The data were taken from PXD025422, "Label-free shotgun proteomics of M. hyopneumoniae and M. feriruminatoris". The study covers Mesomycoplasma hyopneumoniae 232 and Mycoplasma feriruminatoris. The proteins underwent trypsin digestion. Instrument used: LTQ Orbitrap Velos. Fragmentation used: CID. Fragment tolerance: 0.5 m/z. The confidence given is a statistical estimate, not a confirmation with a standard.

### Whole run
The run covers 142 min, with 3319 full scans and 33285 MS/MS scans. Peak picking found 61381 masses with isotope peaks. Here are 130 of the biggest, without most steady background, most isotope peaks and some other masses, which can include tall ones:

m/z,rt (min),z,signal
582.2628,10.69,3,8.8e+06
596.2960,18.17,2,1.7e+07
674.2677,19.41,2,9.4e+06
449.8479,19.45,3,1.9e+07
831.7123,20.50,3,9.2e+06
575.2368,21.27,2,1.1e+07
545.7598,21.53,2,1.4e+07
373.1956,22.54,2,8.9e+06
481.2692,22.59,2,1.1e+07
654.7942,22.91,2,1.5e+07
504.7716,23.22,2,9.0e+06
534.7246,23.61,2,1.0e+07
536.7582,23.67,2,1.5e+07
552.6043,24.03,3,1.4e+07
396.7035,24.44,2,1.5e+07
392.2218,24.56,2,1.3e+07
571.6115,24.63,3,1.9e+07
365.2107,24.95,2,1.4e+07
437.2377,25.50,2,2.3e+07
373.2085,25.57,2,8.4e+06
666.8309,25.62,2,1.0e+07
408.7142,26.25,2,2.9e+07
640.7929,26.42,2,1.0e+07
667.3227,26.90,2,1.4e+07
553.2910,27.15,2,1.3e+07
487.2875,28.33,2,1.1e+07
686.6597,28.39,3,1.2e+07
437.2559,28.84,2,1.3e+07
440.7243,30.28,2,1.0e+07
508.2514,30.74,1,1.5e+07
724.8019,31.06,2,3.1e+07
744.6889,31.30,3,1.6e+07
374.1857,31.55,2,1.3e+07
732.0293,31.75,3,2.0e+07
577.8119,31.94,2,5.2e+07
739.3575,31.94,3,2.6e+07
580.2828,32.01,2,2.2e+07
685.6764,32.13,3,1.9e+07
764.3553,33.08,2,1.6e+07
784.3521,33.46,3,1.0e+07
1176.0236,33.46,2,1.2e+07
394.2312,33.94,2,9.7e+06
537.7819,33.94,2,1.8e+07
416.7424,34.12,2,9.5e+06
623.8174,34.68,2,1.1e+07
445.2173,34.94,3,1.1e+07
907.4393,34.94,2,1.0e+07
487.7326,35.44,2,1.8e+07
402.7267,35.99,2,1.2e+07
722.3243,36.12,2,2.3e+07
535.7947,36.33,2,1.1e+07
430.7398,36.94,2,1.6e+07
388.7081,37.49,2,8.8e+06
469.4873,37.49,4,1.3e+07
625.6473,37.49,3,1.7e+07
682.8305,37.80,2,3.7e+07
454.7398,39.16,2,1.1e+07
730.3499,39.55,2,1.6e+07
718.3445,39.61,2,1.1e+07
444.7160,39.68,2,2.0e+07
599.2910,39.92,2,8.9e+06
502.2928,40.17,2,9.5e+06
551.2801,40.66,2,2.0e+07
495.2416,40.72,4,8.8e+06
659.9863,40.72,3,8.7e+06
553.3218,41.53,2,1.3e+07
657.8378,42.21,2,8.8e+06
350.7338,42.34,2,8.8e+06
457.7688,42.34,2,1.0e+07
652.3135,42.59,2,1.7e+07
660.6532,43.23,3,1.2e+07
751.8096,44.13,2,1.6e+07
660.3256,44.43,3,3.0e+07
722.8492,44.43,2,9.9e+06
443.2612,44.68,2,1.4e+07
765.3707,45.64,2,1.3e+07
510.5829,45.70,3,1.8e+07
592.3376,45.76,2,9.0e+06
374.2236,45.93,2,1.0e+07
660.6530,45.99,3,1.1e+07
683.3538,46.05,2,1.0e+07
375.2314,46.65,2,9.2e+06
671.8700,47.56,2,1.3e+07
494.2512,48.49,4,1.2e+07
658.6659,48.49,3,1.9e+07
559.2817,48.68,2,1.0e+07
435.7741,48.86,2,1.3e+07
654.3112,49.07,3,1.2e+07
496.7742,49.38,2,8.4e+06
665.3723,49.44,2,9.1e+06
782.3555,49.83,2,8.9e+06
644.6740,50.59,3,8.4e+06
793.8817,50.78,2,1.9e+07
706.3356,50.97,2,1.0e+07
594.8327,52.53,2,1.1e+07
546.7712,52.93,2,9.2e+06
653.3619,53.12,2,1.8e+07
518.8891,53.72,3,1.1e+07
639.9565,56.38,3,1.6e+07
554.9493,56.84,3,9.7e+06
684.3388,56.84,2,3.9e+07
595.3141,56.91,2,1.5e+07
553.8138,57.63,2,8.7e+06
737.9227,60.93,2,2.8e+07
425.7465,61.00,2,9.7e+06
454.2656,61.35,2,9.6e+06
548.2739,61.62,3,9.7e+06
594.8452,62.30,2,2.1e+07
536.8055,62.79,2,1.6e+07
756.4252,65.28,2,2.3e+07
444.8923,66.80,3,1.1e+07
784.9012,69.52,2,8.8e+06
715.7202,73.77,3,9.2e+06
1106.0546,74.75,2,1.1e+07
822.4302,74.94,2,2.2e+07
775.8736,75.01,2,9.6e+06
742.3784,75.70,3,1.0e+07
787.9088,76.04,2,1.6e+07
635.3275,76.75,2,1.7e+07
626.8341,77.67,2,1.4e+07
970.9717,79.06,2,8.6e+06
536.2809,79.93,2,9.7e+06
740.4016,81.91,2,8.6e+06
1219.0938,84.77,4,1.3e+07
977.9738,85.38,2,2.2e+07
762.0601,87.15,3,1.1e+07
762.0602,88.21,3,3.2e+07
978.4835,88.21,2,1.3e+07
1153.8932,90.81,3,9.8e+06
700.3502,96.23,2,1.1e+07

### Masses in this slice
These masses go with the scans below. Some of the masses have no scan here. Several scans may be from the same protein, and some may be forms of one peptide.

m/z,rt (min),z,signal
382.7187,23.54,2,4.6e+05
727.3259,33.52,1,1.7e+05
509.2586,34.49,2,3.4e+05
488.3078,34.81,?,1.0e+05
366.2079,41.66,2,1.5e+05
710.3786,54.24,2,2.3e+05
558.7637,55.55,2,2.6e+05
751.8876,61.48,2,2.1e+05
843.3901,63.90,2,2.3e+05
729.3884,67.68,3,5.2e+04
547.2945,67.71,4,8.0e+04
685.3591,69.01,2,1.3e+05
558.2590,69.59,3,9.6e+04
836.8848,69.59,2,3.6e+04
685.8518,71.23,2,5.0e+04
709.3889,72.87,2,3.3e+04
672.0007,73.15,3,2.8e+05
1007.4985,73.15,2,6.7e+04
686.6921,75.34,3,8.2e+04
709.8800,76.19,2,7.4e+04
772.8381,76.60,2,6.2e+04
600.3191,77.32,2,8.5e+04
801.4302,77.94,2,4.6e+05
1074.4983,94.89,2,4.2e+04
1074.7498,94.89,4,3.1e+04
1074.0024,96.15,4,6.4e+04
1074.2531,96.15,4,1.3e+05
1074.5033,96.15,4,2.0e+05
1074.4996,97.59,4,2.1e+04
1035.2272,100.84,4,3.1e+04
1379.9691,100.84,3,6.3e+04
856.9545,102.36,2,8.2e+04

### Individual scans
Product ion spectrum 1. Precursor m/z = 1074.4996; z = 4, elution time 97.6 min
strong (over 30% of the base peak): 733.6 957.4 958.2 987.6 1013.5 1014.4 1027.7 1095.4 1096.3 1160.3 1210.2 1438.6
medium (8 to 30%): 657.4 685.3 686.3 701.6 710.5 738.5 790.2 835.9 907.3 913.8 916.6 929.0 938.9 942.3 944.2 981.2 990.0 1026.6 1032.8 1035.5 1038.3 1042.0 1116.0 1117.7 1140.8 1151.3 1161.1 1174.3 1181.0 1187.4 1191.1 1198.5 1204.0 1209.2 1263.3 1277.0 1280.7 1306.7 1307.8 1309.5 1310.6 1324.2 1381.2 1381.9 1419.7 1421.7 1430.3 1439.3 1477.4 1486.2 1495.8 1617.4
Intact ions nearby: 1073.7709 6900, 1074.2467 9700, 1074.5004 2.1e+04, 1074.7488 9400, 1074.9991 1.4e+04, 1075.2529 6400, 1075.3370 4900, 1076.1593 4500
Ranked matches:
  RENEGVSSGFDQINNNDVEYIGNYIRPADGEGN(+0.98)SFIFR via the M+1 peak, 50%
  RENEGVSSGFDQINNNDVEYIGN(+0.98)YIRPADGEGNSFIFR via the M+1 peak, 20%
  RENEGVSSGFDQINNNDVEYIGN(+0.98)YIRPADGEGN(+0.98)SFIFR, 10%
A deamidated peptide is hard to tell from a heavier isotope of the unmodified one.
Assignments (first sequence): 1160.3: y20++ | 1438.6: y25++ | 957.4: y17++ | 1095.4: y19++ | 1027.7: y9 | 1324.2: y23++ | 1419.7: b13 | 938.9: b17++ | 929.0: y16++ | 1035.5: a10 | 1306.7: b12 | 1277.0: b23++ | 685.3: b6 | 710.5: b13++ | 916.6: b9 | 1307.8: b12 isotope | 1191.1: b21++ | 1381.2: y24++

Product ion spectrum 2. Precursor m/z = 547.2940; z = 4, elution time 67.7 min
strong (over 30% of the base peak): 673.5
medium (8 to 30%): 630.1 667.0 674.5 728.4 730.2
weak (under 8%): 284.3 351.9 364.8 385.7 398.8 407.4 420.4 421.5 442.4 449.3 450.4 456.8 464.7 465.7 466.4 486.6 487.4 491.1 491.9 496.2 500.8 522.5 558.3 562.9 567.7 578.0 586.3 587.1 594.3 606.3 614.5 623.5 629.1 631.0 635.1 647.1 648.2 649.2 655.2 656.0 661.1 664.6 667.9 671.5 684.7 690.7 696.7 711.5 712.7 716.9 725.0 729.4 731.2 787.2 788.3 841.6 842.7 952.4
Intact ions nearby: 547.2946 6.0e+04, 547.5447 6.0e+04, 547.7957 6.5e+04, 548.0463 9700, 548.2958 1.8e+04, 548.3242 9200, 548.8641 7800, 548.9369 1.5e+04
Ranked matches:
  VALSDQNLSSQLIDVHYRK, 99%
Assignments: 673.5: y11++ | 630.1: y10++ | 728.4: b7 | 667.0: y17-H2O+++ or y17-NH3+++ | 730.2: y12++ | 729.4: b7 isotope | 787.2: y13++ | 466.4: y3

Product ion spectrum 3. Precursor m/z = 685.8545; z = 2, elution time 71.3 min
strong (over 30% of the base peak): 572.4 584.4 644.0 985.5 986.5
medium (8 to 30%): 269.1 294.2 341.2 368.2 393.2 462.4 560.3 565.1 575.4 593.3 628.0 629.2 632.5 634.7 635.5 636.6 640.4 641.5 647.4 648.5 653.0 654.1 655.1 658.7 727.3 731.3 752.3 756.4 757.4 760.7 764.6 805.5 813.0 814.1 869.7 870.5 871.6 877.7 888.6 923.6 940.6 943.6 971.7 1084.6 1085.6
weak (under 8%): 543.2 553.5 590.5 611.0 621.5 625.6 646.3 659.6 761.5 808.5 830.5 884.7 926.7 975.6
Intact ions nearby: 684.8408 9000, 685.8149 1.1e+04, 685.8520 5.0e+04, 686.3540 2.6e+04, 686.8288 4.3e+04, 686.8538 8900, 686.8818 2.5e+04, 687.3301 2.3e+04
Ranked matches:
  ANTVN(+0.98)NYSLVFK, 60%
  ANTVNN(+0.98)YSLVFK, 40%
Too few site-determining ions to place the modification firmly.
Assignments (first sequence): 985.5: y8 | 584.4: y10-H2O++ | 986.5: y8 isotope | 593.3: y5 or y10++ | 1084.6: y9 | 368.2: b4-H2O | 756.4: y6 | 870.5: y7 | 269.1: b3-H2O | 393.2: y3 | 294.2: y2 | 1085.6: y9 isotope

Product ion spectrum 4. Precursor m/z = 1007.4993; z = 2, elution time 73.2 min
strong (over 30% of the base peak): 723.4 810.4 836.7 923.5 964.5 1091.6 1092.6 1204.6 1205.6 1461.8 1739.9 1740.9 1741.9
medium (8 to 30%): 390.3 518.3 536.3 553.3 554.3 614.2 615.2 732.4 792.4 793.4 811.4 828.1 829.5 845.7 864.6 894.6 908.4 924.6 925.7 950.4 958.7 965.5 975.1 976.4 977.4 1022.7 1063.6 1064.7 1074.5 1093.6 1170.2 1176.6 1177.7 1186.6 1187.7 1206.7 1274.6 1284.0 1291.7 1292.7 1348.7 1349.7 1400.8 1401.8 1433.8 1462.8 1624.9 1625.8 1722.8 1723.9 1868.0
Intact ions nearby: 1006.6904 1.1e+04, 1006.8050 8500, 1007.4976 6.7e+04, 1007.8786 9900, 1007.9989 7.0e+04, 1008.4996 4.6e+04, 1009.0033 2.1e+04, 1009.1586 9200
Ranked matches:
  NLDRDTNYVISGLYDQK, 99%
Assignments: 1204.6: b10 | 1739.9: b15 | 810.4: y7 | 1740.9: b15 isotope | 1091.6: b9 | 1205.6: b10 isotope | 923.5: y8 | 836.7: y14++ | 1092.6: b9 isotope | 723.4: y6 | 964.5: a8 | 1461.8: b13 | 924.6: y8 isotope | 553.3: y4 | 1462.8: b13 isotope | 1625.8: b14 isotope | 614.2: b5 | 1624.9: b14 | 829.5: b7 | 1400.8: y12 | 1074.5: b9-NH3 | 1348.7: b12 | 793.4: y7-NH3 | 1291.7: b11 | 1187.7: b10-NH3 | 1022.7: y9 | 1274.6: b11-NH3 | 1433.8: a13 | 1868.0: b16 | 1401.8: y12 isotope | 1722.8: b15-NH3 | 1349.7: b12 isotope | 536.3: y4-NH3 | 1186.6: b10-H2O | 792.4: y7-H2O | 1723.9: b15-NH3 isotope | 390.3: y3 | 554.3: y4 isotope

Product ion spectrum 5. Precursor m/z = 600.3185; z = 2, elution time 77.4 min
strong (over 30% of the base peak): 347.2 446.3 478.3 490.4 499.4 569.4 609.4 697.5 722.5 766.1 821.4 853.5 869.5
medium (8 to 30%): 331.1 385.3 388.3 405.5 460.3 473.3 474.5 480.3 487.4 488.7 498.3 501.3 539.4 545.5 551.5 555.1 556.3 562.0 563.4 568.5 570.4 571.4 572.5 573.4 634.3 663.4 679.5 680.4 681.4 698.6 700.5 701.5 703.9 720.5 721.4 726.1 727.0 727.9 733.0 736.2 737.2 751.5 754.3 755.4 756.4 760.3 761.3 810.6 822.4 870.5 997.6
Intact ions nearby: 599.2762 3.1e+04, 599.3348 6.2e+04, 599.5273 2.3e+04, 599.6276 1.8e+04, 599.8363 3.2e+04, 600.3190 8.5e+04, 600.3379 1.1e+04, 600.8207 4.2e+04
Ranked matches:
  SDQFLYVSLK, 99%
Assignments: 722.5: y6 | 609.4: y5 | 869.5: y7 | 347.2: y3 | 499.4: y8++ | 446.3: y4 | 478.3: b4 | 853.5: b7 | 754.3: b6 | 997.6: y8 | 331.1: b3 | 755.4: b6 isotope | 460.3: b4-H2O | 870.5: y7 isotope

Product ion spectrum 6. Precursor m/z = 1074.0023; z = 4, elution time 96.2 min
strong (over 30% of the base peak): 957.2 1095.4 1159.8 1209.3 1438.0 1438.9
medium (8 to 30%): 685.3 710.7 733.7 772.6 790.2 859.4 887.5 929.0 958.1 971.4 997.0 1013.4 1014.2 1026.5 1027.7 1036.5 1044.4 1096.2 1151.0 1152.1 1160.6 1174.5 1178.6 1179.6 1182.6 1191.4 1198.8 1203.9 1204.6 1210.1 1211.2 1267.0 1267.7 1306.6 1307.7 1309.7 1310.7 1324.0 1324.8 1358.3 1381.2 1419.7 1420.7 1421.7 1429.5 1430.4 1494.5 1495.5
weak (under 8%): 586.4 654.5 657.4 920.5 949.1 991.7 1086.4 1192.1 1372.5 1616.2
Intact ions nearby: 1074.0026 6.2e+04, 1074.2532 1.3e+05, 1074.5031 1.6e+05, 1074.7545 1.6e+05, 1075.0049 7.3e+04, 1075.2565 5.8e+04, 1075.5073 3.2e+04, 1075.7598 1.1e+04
Ranked matches:
  RENEGVSSGFDQINNNDVEYIGNYIRPADGEGNSFIFR, 99%
Assignments: 957.2: y17++ | 1438.0: y25++ | 1159.8: y20++ | 1095.4: y19++ | 1209.3: y21++ | 1419.7: b13 | 1160.6: b11-H2O | 1324.0: y23++ | 685.3: b6 | 1026.5: y9 | 1178.6: b11 | 1309.7: y12 | 1306.6: b12 | 1191.4: b21++ | 1420.7: b13 isotope | 733.7: y13++ | 1203.9: y32+++ | 1310.7: y12 isotope | 790.2: y14++ | 1358.3: b24++ | 1267.7: b23-H2O++ | 1494.5: y26++ | 859.4: b8 | 772.6: b7 | 1307.7: b12 isotope | 1179.6: b11 isotope | 710.7: b13++ | 586.4: b5 | 657.4: a6 | 1616.2: y28++

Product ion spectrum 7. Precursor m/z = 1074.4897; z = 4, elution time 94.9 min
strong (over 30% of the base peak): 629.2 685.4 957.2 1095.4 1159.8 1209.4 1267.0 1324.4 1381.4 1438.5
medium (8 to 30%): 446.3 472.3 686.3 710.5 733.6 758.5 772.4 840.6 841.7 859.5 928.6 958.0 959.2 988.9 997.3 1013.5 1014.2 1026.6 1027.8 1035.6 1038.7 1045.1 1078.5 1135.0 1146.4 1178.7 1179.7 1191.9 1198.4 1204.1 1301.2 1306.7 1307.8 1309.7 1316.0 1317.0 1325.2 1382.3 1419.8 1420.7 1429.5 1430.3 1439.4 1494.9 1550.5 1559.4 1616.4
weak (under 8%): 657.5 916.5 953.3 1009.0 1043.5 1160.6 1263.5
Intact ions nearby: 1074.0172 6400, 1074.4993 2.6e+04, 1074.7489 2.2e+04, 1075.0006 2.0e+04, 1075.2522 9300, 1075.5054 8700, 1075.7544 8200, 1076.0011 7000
Ranked matches:
  RENEGVSSGFDQINNN(+0.98)DVEYIGN(+0.98)YIRPADGEGNSFIFR, 25%
  RENEGVSSGFDQINN(+0.98)NDVEYIGN(+0.98)YIRPADGEGNSFIFR, 15%
  RENEGVSSGFDQINN(+0.98)N(+0.98)DVEYIGNYIRPADGEGNSFIFR, 15%
  RENEGVSSGFDQIN(+0.98)NNDVEYIGN(+0.98)YIRPADGEGNSFIFR, 15%
Too few site-determining ions to place the modification firmly.
Assignments (first sequence): 1438.5: y25++ | 1209.4: y21++ | 1159.8: y20++ | 1095.4: y19++ | 1324.4: y23++ | 1267.0: y22++ | 1381.4: y24++ | 685.4: b6 | 1014.2: y18++ | 1026.6: y9 | 1306.7: b12 | 1035.6: a10 | 1146.4: y30+++ | 1307.8: b12 isotope | 772.4: b7 | 1309.7: y12 | 859.5: b8 | 1191.9: b21++ | 1419.8: b13 | 733.6: y13++ | 1559.4: y27++ | 1178.7: b11 | 710.5: b13++ | 1078.5: y28+++ | 686.3: b6 isotope | 1135.0: b20++ | 988.9: b18++ | 840.6: y7 | 1179.7: b11 isotope | 916.5: b9 | 657.5: a6

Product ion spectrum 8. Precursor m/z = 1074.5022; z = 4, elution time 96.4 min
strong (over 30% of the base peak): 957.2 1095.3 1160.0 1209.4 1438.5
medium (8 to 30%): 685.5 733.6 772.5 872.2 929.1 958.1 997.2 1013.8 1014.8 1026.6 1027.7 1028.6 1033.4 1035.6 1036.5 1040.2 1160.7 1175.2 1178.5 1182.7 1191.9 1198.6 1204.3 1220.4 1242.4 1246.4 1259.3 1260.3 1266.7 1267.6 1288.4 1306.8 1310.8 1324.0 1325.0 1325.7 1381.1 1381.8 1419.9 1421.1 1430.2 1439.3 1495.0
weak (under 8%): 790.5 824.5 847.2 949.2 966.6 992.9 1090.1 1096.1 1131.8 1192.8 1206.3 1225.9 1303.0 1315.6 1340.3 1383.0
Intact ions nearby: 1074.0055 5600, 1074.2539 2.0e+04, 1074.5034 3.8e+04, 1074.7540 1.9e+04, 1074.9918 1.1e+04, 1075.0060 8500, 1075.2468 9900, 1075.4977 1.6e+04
Ranked matches:
  RENEGVSSGFDQINNNDVEYIGNYIRPADGEGN(+0.98)SFIFR via the M+1 peak, 75%
Assignments: 1438.5: y25++ | 1160.0: y20++ | 1095.3: y19++ | 1209.4: b33+++ or y21++ | 1495.0: y26++ | 685.5: b6 | 1267.6: y22++ | 1175.2: y31+++ | 1419.9: b13 | 1306.8: b12 | 929.1: y16++ | 1204.3: y32+++ | 1178.5: b11 | 872.2: y15++ | 772.5: b7 | 997.2: y26+++ | 1310.8: y12 | 790.5: y14++

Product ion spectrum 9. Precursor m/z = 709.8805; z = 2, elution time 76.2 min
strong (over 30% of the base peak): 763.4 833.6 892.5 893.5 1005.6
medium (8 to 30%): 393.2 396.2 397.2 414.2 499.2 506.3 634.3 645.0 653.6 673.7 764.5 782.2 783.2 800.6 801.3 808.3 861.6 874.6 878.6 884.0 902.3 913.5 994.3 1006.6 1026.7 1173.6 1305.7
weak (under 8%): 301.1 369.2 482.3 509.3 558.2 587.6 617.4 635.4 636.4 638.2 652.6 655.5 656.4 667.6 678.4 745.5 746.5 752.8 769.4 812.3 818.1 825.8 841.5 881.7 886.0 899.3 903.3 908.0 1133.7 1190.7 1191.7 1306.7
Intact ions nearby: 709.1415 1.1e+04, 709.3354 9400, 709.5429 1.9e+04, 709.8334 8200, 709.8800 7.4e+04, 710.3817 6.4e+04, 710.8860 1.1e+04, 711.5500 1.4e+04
Ranked matches:
  LN(+0.98)GQIEEQLFVK, 98%
Assignments: 892.5: y7 | 1005.6: y8 | 893.5: y7 isotope | 763.4: y6 | 1006.6: y8 isotope | 653.6: y11++ | 764.5: y6 isotope | 393.2: y3 | 414.2: b4 | 634.3: y5 | 913.5: b8 | 499.2: a5 | 1173.6: b10 | 397.2: b4-NH3 | 1305.7: y11 | 506.3: y4 | 396.2: b4-H2O | 617.4: y5-NH3 | 1306.7: y11 isotope | 745.5: y6-H2O | 656.4: b6 | 635.4: y5 isotope | 509.3: b5-H2O | 638.2: b6-H2O | 1133.7: y9 | 1190.7: y10

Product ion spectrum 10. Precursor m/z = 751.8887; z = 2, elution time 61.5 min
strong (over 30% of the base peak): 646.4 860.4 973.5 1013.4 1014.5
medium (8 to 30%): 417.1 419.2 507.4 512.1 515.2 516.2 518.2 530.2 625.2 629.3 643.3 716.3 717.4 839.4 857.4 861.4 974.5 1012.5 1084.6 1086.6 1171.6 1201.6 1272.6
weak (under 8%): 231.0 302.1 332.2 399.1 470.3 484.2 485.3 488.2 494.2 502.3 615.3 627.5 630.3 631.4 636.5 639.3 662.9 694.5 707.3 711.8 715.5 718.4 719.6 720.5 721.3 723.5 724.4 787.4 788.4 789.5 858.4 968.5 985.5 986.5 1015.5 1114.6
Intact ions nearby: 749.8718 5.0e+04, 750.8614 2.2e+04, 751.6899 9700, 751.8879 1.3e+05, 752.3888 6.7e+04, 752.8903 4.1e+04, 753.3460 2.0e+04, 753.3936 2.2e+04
Ranked matches:
  TEADIIDVQVSNAK, 99%
Assignments: 973.5: y9 | 860.4: y8 | 646.4: y6 | 512.1: b5-H2O | 1272.6: y12 | 530.2: b5 | 419.2: y4 | 417.1: b4 | 625.2: b6-H2O | 518.2: y5 | 643.3: b6 | 629.3: y6-NH3 | 857.4: b8 | 1086.6: y10 | 1084.6: b10 | 861.4: y8 isotope | 974.5: y9 isotope | 1201.6: y11 | 1171.6: b11 | 839.4: b8-H2O | 985.5: b9 | 502.3: a5 | 399.1: b4-H2O | 332.2: y3 | 630.3: y6-NH3 isotope | 968.5: b9-NH3 | 615.3: a6 | 986.5: b9 isotope | 231.0: b2 | 302.1: b3 | 858.4: b8 isotope

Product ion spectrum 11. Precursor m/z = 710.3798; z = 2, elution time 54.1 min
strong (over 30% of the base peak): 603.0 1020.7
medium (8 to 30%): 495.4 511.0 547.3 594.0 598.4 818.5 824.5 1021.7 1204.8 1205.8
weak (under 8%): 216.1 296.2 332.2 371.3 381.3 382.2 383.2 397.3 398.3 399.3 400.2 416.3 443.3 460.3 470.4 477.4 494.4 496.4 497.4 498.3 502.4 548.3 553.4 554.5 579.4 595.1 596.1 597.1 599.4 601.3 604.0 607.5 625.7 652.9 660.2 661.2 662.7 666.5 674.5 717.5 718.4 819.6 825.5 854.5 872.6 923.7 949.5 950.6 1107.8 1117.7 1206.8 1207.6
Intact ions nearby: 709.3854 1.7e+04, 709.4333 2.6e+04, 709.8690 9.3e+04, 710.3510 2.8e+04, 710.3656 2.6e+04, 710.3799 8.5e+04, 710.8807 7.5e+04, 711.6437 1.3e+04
Ranked matches:
  TNPSPVIISNSYK, 99%
Assignments: 603.0: y11++ | 1020.7: y9 | 1204.8: y11 | 511.0: y9++ | 1021.7: y9 isotope | 594.0: y11-H2O++ | 1205.8: y11 isotope | 824.5: y7 | 598.4: y5 | 494.4: y4-NH3 | 1107.8: y10 | 825.5: y7 isotope | 579.4: b6-NH3 | 554.5: y10++ | 216.1: b2 | 383.2: b4-NH3 | 599.4: y5 isotope | 400.2: b4 | 397.3: y3 | 296.2: b3-NH3

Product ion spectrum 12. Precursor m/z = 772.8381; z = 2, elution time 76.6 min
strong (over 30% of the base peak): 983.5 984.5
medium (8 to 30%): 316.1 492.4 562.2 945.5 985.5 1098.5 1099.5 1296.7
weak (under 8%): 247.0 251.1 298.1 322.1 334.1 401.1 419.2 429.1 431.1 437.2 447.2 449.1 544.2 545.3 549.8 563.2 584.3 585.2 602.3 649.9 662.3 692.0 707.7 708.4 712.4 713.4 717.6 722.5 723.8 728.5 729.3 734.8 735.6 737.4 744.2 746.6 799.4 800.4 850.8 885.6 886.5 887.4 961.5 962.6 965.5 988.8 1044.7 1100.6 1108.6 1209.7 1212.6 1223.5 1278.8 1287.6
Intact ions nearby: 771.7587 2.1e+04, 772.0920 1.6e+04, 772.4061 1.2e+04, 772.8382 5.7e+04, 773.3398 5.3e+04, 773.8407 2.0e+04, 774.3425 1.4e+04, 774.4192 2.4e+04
Ranked matches:
  MDSLDPSSQFDFR, 99%
Assignments: 983.5: y8 | 984.5: y8 isotope | 562.2: b5 | 1098.5: y9 | 1099.5: y9 isotope | 492.4: y8++ | 316.1: b3-H2O | 322.1: y2 | 544.2: b5-H2O | 584.3: y4 | 799.4: y6 | 563.2: b5 isotope | 1223.5: b11 | 712.4: y5 | 886.5: y7 | 1108.6: b10 | 961.5: b9 | 965.5: y8-H2O | 334.1: b3 | 549.8: y9++ | 800.4: y6 isotope | 887.4: y7 isotope | 649.9: y11++ | 437.2: y3 | 585.2: y4 isotope | 247.0: b2 | 545.3: b5-H2O isotope | 962.6: b9 isotope | 447.2: b4

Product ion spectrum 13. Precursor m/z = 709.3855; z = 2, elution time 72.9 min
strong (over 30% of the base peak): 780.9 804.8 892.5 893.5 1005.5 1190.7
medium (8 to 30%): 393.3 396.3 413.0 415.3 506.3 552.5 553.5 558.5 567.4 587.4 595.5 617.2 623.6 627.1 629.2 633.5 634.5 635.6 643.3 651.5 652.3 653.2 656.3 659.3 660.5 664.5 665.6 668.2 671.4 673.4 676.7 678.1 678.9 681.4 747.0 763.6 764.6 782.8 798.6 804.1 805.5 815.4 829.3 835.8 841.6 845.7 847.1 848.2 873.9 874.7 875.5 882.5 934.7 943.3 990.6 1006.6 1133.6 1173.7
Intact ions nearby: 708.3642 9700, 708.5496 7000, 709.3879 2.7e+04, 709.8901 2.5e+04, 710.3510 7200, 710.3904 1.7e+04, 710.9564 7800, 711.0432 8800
Compared with scan 9, the neutral mass is about 0.99 Da lighter. The peaks in common include scan 9's y3, y4, y5, y7, y8, y9 and y10.
Ranked matches:
  LNGQIEEQLFVK, 99%
Assignments: 892.5: y7 | 1005.5: y8 | 893.5: y7 isotope | 1190.7: y10 | 634.5: y5 | 1006.6: y8 isotope | 1133.6: y9 | 506.3: y4 | 393.3: y3 | 396.3: b4-NH3 | 567.4: y9++

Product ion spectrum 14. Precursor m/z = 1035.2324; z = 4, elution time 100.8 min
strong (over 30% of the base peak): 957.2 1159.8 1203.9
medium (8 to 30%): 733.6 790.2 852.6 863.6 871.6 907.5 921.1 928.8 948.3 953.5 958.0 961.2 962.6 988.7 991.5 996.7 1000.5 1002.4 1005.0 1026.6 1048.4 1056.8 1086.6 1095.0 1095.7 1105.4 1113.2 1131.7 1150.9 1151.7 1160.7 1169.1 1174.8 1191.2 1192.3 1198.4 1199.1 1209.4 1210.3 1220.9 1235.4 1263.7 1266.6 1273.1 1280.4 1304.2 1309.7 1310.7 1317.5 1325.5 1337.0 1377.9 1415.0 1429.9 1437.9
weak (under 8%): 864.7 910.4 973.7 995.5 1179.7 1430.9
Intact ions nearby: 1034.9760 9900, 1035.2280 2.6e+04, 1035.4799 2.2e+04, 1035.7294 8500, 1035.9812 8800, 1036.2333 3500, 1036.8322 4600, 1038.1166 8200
Ranked matches:
  ENEGVSSGFDQINNNDVEYIGNYIRPADGEGNSFIFR via the M+1 peak, 80%
Assignments: 957.2: y17++ | 1159.8: y20++ | 1203.9: y32+++ | 1309.7: y12 | 1095.0: y19++ | 1209.4: y21++ | 1437.9: y25++ | 1310.7: y12 isotope | 907.5: b9 | 1113.2: b20++ | 1266.6: y22++ | 1026.6: y9 | 1263.7: b12 | 910.4: b17++

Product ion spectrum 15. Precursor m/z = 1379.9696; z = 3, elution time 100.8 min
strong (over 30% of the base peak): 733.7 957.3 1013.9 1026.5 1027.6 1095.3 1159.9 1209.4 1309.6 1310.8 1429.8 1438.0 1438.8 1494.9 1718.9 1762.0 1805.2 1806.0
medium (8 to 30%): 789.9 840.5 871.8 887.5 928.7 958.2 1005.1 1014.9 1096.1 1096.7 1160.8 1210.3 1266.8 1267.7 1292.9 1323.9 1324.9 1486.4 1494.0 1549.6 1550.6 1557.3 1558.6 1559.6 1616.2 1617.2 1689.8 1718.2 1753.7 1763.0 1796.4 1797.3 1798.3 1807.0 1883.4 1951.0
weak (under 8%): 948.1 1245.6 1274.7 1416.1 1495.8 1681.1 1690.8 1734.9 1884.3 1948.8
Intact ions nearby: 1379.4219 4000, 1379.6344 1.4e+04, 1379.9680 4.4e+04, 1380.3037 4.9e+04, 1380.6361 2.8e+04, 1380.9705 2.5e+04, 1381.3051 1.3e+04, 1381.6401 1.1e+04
Compared with scan 6, the neutral mass is about 155.09 Da lighter. Recurring here: that scan's y13++, y14++, y19++, y20++, y21++, y25++, y26++ and y28++.
Ranked matches:
  ENEGVSSGFDQINNNDVEYIGN(+0.98)YIRPADGEGNSFIFR, 75%
  ENEGVSSGFDQINNNDVEYIGNYIRPADGEGN(+0.98)SFIFR, 5%
  ENEGVSSGFDQINN(+0.98)NDVEYIGNYIRPADGEGNSFIFR, 5%
  ENEGVSSGFDQINNN(+0.98)DVEYIGNYIRPADGEGNSFIFR, 5%
Too few site-determining ions to place the modification firmly.
Assignments (first sequence): 1026.5: y9 | 1805.2: y32++ | 1095.3: y19++ | 1438.0: y25++ | 1762.0: y31++ | 1027.6: y9 isotope | 1494.9: y26++ | 1159.9: y20++ | 1209.4: y21++ | 733.7: y13++ | 1013.9: y18++ | 1309.6: y12 | 1718.2: y30++ | 1616.2: y28++ | 1689.8: y29++ | 840.5: y7 | 1558.6: y27++ | 871.8: y15++ | 1796.4: y32-H2O++ | 1005.1: y18-H2O++ | 1883.4: y34++ | 789.9: y14++ | 1948.8: b18 | 1245.6: b12-H2O

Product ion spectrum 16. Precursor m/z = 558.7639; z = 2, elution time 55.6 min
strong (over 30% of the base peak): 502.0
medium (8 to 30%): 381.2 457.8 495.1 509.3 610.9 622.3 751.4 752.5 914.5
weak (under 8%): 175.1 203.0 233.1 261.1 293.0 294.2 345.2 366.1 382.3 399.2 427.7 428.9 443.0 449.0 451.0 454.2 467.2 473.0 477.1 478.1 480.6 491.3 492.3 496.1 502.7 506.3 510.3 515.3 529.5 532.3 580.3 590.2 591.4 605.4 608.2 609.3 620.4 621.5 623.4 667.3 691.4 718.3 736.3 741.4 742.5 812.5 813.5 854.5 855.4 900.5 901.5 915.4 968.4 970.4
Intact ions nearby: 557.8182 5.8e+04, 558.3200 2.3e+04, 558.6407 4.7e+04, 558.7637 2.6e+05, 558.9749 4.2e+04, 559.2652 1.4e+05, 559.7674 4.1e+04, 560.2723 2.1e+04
Ranked matches:
  SDYEIQSFK, 99%
Assignments: 622.3: y5 | 457.8: y7++ | 914.5: y7 | 509.3: y4 | 751.4: y6 | 381.2: y3 | 495.1: b4 | 608.2: b5 | 623.4: y5 isotope | 915.4: y7 isotope | 477.1: b4-H2O | 736.3: b6 | 366.1: b3 | 590.2: b5-H2O | 510.3: y4 isotope | 203.0: b2 | 492.3: y4-NH3 | 496.1: b4 isotope | 382.3: y3 isotope | 591.4: b5-H2O isotope | 478.1: b4-H2O isotope | 609.3: b5 isotope

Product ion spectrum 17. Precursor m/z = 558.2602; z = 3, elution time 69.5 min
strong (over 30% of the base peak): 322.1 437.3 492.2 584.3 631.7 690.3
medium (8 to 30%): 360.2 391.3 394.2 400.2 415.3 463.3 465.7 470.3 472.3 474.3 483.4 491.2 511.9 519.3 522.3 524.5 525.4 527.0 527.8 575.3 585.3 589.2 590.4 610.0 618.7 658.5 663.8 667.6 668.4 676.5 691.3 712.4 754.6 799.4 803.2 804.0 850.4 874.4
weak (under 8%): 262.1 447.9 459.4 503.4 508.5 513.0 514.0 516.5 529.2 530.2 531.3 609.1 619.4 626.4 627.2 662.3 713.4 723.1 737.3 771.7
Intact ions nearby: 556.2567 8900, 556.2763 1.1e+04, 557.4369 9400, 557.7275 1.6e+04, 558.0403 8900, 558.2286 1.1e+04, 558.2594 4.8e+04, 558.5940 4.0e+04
Relative to scan 12, the neutral mass is about 128.10 Da heavier. Recurring here: that scan's y2, y3, y4, y5, y6 and y8++. Shifted by that mass: scan 12's b4 to 575.3 (b5 here), b5 to 690.3 (b6 here).
Ranked matches:
  KMDSLDPSSQFDFR, 99%
Assignments: 690.3: b6 | 492.2: y8++ | 584.3: y4 | 322.1: y2 | 437.3: y3 | 712.4: y5 | 472.3: b9-H2O++ | 400.2: y6++ | 618.7: b11++ | 575.3: b5 | 691.3: b6 isotope | 874.4: b8 | 799.4: y6 | 394.2: b7++ | 585.3: y4 isotope | 676.5: b12++ | 713.4: y5 isotope | 662.3: a6

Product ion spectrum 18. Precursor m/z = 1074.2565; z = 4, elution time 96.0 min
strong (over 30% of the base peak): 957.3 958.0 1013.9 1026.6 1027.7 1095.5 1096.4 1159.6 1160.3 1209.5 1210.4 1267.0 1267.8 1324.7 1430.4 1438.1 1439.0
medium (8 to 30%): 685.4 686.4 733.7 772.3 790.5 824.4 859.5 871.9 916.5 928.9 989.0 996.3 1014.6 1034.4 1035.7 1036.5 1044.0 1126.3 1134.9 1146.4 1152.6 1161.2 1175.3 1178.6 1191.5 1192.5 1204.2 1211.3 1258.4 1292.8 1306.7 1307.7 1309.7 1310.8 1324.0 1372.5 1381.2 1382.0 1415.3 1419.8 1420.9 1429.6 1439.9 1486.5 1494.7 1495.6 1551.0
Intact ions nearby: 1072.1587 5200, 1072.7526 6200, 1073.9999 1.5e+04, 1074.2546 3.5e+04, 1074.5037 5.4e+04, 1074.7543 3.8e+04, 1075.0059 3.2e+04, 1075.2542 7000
Relative to scan 6, the neutral mass is about 1.02 Da heavier. The peaks in common include that scan's b12, b13, b21++, y14++, y19++, y25++, y26++ and y32+++.
Ranked matches:
  RENEGVSSGFDQINNNDVEYIGNYIRPADGEGN(+0.98)SFIFR, 85%
  RENEGVSSGFDQINNNDVEYIGN(+0.98)YIRPADGEGNSFIFR, 5%
Too few site-determining ions to place the modification firmly.
Assignments (first sequence): 1160.3: y20++ | 1438.1: y25++ | 1095.5: y19++ | 1209.5: y21++ or b33+++ | 1267.0: y22++ | 685.4: b6 | 1306.7: b12 | 1381.2: y24++ | 1175.3: y31+++ | 1307.7: b12 isotope | 1204.2: y32+++ | 1178.6: b11 | 1191.5: b21++ | 1494.7: y26++ | 772.3: b7 | 1419.8: b13 | 686.4: b6 isotope | 1134.9: b20++ | 916.5: b9 | 859.5: b8 | 824.4: b15++ or y7-NH3 | 790.5: y14++

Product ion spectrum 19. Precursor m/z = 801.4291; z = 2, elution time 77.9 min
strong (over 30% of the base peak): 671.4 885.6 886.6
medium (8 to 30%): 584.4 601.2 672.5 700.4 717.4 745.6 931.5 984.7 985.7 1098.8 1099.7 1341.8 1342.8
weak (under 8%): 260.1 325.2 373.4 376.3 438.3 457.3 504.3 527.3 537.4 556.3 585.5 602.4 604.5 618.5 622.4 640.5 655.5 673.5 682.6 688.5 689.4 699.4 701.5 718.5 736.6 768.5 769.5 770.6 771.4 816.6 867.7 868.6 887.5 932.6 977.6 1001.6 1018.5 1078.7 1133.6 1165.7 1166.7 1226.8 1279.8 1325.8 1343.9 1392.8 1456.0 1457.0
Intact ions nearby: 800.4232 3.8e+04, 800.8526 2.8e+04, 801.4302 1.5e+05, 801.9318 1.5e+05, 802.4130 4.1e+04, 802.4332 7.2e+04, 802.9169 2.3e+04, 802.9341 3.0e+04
Ranked matches:
  LFDQNVVDSPNILK, 99%
Assignments: 885.6: y8 | 671.4: y6 | 886.6: y8 isotope | 584.4: y5 | 700.4: b6-NH3 | 672.5: y6 isotope | 717.4: b6 | 984.7: y9 | 1098.8: y10 | 1342.8: b12 | 601.2: b5-NH3 | 931.5: b8 | 1341.8: y12 | 985.7: y9 isotope | 1099.7: y10 isotope | 701.5: b6-NH3 isotope | 769.5: y7-NH3 | 585.5: y5 isotope | 1018.5: b9 | 718.5: b6 isotope | 1343.9: b12 isotope | 768.5: y7-H2O | 932.6: b8 isotope | 260.1: y2 | 699.4: b6-H2O | 1456.0: b13 | 816.6: b7 | 770.6: y7-NH3 isotope | 602.4: b5-NH3 isotope | 1325.8: b12-NH3 | 689.4: a6 | 1457.0: b13 isotope | 618.5: b5 | 1226.8: y11 | 504.3: b4 | 373.4: y3 | 376.3: b3 | 1001.6: b9-NH3

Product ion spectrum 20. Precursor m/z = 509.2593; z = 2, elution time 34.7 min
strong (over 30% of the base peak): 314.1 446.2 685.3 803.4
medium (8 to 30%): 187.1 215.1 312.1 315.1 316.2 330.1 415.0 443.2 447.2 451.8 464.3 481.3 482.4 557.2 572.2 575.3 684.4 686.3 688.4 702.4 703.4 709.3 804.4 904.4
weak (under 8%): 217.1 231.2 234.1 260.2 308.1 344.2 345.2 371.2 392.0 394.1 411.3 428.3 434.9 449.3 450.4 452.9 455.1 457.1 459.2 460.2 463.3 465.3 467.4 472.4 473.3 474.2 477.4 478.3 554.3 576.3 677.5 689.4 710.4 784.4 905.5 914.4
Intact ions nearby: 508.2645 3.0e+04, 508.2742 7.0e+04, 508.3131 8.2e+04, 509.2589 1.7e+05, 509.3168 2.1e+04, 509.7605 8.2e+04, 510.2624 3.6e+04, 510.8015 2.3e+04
Ranked matches:
  ITDLEPDSK, 99%
Assignments: 803.4: y7 | 446.2: y4 | 904.4: y8 | 575.3: y5 | 688.4: y6 | 804.4: y7 isotope | 572.2: b5 | 215.1: b2 | 330.1: b3 | 447.2: y4 isotope | 187.1: a2 | 312.1: b3-H2O | 443.2: b4 | 234.1: y2 | 576.3: y5 isotope | 784.4: b7 | 689.4: y6 isotope | 554.3: b5-H2O | 905.5: y8 isotope | 428.3: y4-H2O | 217.1: y2-NH3

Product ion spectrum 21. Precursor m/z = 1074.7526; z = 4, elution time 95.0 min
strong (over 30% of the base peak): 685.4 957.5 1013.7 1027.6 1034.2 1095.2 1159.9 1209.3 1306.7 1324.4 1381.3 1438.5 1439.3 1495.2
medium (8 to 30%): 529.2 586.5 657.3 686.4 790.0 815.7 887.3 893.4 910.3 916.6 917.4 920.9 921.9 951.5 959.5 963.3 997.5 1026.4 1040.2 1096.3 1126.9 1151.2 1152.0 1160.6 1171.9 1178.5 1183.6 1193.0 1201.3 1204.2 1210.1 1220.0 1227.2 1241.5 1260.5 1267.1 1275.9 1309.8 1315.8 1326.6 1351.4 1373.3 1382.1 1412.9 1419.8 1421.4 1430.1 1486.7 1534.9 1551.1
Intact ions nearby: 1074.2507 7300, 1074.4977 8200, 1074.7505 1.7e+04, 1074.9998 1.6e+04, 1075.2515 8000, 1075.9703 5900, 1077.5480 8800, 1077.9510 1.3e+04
Ranked matches:
  RENEGVSSGFDQINNNDVEYIGN(+0.98)YIRPADGEGNSFIFR via the M+2 peak, 65%
  RENEGVSSGFDQINNNDVEYIGNYIRPADGEGN(+0.98)SFIFR via the M+2 peak, 20%
Assignments (first sequence): 1438.5: y25++ | 957.5: y17++ | 1209.3: b33+++ or y21++ | 1159.9: y20++ | 1324.4: y23++ | 1381.3: y24++ | 685.4: b6 | 1495.2: y26++ | 1306.7: b12 | 1267.1: y22++ | 1178.5: b11 | 1204.2: y32+++ | 1026.4: y9 | 1220.0: b22++ | 916.6: b9 | 959.5: y25+++ | 529.2: b4 | 657.3: a6 | 586.5: b5 | 1419.8: b13 | 951.5: y8-H2O | 790.0: y14++ | 1309.8: y12

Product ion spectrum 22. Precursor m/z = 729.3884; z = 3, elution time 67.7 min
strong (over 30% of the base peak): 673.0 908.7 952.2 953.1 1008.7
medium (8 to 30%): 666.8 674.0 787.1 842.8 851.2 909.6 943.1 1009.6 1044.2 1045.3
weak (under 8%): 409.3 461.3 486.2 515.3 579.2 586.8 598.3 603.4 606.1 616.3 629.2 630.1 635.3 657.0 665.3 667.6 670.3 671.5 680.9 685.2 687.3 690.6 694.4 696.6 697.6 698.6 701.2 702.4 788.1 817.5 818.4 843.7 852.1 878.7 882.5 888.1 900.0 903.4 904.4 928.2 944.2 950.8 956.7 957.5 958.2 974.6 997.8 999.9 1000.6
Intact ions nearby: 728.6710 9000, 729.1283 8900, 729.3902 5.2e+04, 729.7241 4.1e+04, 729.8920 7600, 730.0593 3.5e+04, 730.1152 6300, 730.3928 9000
Ranked matches:
  VALSDQNLSSQLIDVHYRK, 99%
Assignments: 952.2: y16++ | 673.0: y17+++ | 1008.7: y17++ | 908.7: y15++ | 851.2: y14++ | 787.1: y13++ | 1044.2: y18++ | 666.8: y17-H2O+++ | 702.4: y5 | 817.5: y6 | 486.2: b5 | 603.4: y4

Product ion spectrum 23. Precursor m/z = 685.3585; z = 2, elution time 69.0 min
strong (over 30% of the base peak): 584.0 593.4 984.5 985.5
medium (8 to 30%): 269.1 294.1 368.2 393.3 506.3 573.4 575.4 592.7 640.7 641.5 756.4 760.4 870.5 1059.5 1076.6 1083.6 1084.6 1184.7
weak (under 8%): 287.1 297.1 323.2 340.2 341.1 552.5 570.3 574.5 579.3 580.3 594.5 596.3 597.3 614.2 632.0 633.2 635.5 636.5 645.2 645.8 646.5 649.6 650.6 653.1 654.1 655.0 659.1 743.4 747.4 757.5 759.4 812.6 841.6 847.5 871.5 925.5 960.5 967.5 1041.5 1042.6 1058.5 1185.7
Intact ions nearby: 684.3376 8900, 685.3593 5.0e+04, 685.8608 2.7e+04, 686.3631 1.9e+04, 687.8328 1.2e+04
Ranked matches:
  ANTVNNYSLVFK, 99%
Assignments: 984.5: y8 | 584.0: y10-H2O++ | 985.5: y8 isotope | 593.4: y5 | 1083.6: y9 | 870.5: y7 | 294.1: y2 | 756.4: y6 | 393.3: y3 | 1184.7: y10 | 368.2: b4-H2O | 1059.5: b10-NH3 | 592.7: y10++ | 760.4: b7-NH3 | 269.1: b3-H2O | 506.3: y4 | 1084.6: y9 isotope | 575.4: y5-H2O | 1076.6: b10 | 1058.5: b10-H2O | 871.5: y7 isotope | 757.5: y6 isotope | 597.3: b6-NH3 | 287.1: b3 | 594.5: y5 isotope | 960.5: b9-NH3 | 967.5: y8-NH3 | 1185.7: y10 isotope | 614.2: b6 | 596.3: b6-H2O | 759.4: b7-H2O

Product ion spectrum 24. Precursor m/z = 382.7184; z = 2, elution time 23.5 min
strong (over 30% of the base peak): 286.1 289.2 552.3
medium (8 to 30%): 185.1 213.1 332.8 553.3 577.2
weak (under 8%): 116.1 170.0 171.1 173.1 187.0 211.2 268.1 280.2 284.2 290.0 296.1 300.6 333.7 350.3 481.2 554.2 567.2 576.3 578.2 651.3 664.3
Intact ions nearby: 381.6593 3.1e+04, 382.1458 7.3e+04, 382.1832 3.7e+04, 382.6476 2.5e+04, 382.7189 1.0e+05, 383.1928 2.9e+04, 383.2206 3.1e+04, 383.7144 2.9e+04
Ranked matches:
  IVAGYNK, 90%
Assignments: 552.3: y5 | 185.1: a2 | 213.1: b2 | 553.3: y5 isotope | 481.2: y4 | 651.3: y6 | 284.2: b3

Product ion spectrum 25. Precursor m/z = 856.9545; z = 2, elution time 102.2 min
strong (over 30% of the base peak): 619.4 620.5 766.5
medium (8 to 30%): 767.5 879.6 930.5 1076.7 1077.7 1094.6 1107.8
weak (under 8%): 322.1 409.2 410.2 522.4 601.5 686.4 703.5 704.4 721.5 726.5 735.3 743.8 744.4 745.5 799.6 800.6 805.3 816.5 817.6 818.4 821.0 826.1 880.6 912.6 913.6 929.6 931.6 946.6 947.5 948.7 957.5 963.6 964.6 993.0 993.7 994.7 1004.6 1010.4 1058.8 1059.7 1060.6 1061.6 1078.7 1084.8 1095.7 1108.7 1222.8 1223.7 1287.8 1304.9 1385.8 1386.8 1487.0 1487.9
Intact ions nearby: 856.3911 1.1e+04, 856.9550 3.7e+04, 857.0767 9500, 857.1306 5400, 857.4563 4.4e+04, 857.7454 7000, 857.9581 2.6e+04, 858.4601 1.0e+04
Ranked matches:
  LLTYDNNLFPLSFR, 99%
Assignments: 619.4: y5 | 766.5: y6 | 620.5: y5 isotope | 1077.7: b9-NH3 | 767.5: y6 isotope | 1076.7: b9-H2O | 879.6: y7 | 1094.6: b9 | 930.5: b8-NH3 | 1107.8: y9 | 993.7: y8 | 1222.8: y10 | 1078.7: b9-NH3 isotope | 1095.7: b9 isotope | 947.5: b8 | 409.2: y3 | 1385.8: y11 | 929.6: b8-H2O | 880.6: y7 isotope | 1108.7: y9 isotope | 816.5: b7-H2O | 931.6: b8-NH3 isotope | 1223.7: y10 isotope | 948.7: b8 isotope | 703.5: b6-NH3 | 1386.8: y11 isotope | 994.7: y8 isotope | 322.1: y2 | 410.2: y3 isotope | 601.5: y5-H2O | 1287.8: b11-NH3 | 1304.9: b11 | 522.4: y4

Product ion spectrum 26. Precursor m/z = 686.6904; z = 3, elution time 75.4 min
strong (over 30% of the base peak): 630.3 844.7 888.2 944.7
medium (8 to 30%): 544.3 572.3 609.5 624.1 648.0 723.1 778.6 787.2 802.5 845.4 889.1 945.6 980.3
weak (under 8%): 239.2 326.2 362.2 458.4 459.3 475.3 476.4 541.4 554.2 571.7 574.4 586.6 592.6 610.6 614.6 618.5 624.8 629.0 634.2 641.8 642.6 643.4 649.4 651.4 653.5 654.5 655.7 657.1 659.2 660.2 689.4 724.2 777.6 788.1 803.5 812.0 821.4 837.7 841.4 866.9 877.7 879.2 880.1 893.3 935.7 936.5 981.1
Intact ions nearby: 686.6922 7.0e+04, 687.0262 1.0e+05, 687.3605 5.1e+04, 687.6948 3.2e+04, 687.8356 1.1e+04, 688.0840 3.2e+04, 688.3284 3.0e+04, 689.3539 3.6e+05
Compared with scan 22, the neutral mass is about 128.09 Da lighter. Shifted by that mass, divided by the ion's charge: that scan's y4 to 475.3 (y3 here), y5 to 574.4 (y4 here), y6 to 689.4 (y5 here), y13++ to 723.1 (y12++ here), y14++ to 787.2 (y13++ here).
Ranked matches:
  VALSDQNLSSQLIDVHYR, 99%
Assignments: 888.2: y15++ | 630.3: y16+++ | 944.7: y16++ | 844.7: y14++ | 572.3: b11++ | 609.5: y10++ | 787.2: y13++ | 723.1: y12++ | 980.3: y17++ | 802.5: y6 | 574.4: y4 | 689.4: y5 | 475.3: y3 | 803.5: y6 isotope | 841.4: b8

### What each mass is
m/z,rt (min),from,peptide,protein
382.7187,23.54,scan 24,IVAGYNK,mhp424
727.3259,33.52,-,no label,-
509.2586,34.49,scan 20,ITDLEPDSK,mhp424
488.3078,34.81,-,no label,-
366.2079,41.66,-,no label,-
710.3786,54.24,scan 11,TNPSPVIISNSYK,mhp424
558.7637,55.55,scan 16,SDYEIQSFK,mhp424
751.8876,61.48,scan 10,TEADIIDVQVSNAK,mhp424
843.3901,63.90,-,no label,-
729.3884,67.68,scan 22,VALSDQNLSSQLIDVHYRK,mhp424
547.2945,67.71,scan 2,VALSDQNLSSQLIDVHYRK,mhp424
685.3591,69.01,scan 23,ANTVNNYSLVFK,mhp424
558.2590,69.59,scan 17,KMDSLDPSSQFDFR,mhp424
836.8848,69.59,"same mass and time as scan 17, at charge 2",KMDSLDPSSQFDFR,mhp424
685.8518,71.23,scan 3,ANTVN(+0.98)NYSLVFK (site uncertain),mhp424
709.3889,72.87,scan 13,LNGQIEEQLFVK,mhp424
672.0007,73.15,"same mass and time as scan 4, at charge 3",NLDRDTNYVISGLYDQK,mhp424
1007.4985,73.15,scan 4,NLDRDTNYVISGLYDQK,mhp424
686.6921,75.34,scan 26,VALSDQNLSSQLIDVHYR,mhp424
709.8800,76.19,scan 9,LN(+0.98)GQIEEQLFVK,mhp424
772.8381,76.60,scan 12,MDSLDPSSQFDFR,mhp424
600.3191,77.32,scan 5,SDQFLYVSLK,mhp424
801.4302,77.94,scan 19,LFDQNVVDSPNILK,mhp424
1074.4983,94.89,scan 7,RENEGVSSGFDQINNN(+0.98)DVEYIGN(+0.98)YIRPADGEGNSFIFR (only a guess),"mhp424, if the peptide is right"
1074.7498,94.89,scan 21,RENEGVSSGFDQINNNDVEYIGN(+0.98)YIRPADGEGNSFIFR via the M+2 peak (uncertain),mhp424
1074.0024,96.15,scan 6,RENEGVSSGFDQINNNDVEYIGNYIRPADGEGNSFIFR,mhp424
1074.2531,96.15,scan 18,RENEGVSSGFDQINNNDVEYIGNYIRPADGEGN(+0.98)SFIFR (site uncertain),mhp424
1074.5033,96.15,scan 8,RENEGVSSGFDQINNNDVEYIGNYIRPADGEGN(+0.98)SFIFR via the M+1 peak (uncertain),"mhp424, if the peptide is right"
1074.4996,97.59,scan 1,RENEGVSSGFDQINNNDVEYIGNYIRPADGEGN(+0.98)SFIFR via the M+1 peak (only a guess),"mhp424, if the peptide is right"
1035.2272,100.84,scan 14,ENEGVSSGFDQINNNDVEYIGNYIRPADGEGNSFIFR via the M+1 peak (uncertain),"mhp424, if the peptide is right"
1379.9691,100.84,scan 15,ENEGVSSGFDQINNNDVEYIGN(+0.98)YIRPADGEGNSFIFR (site uncertain),mhp424
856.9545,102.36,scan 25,LLTYDNNLFPLSFR,mhp424

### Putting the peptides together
- Scans 2, 3, 4, 5, 6, 9, 10, 11, 12, 13, 15, 16, 17, 18, 19, 20, 21, 22, 23, 24, 25 and 26: 17 peptides of Lipoprotein (mhp424, Q600N1, Mesomycoplasma hyopneumoniae). These scans cover residues 99-107, 115-126, 132-177, 183-191, 196-222, 225-252, 279-328, 342-348 and 355-368 of its 382 residues. Scans 1, 7, 8 and 14 may belong here too.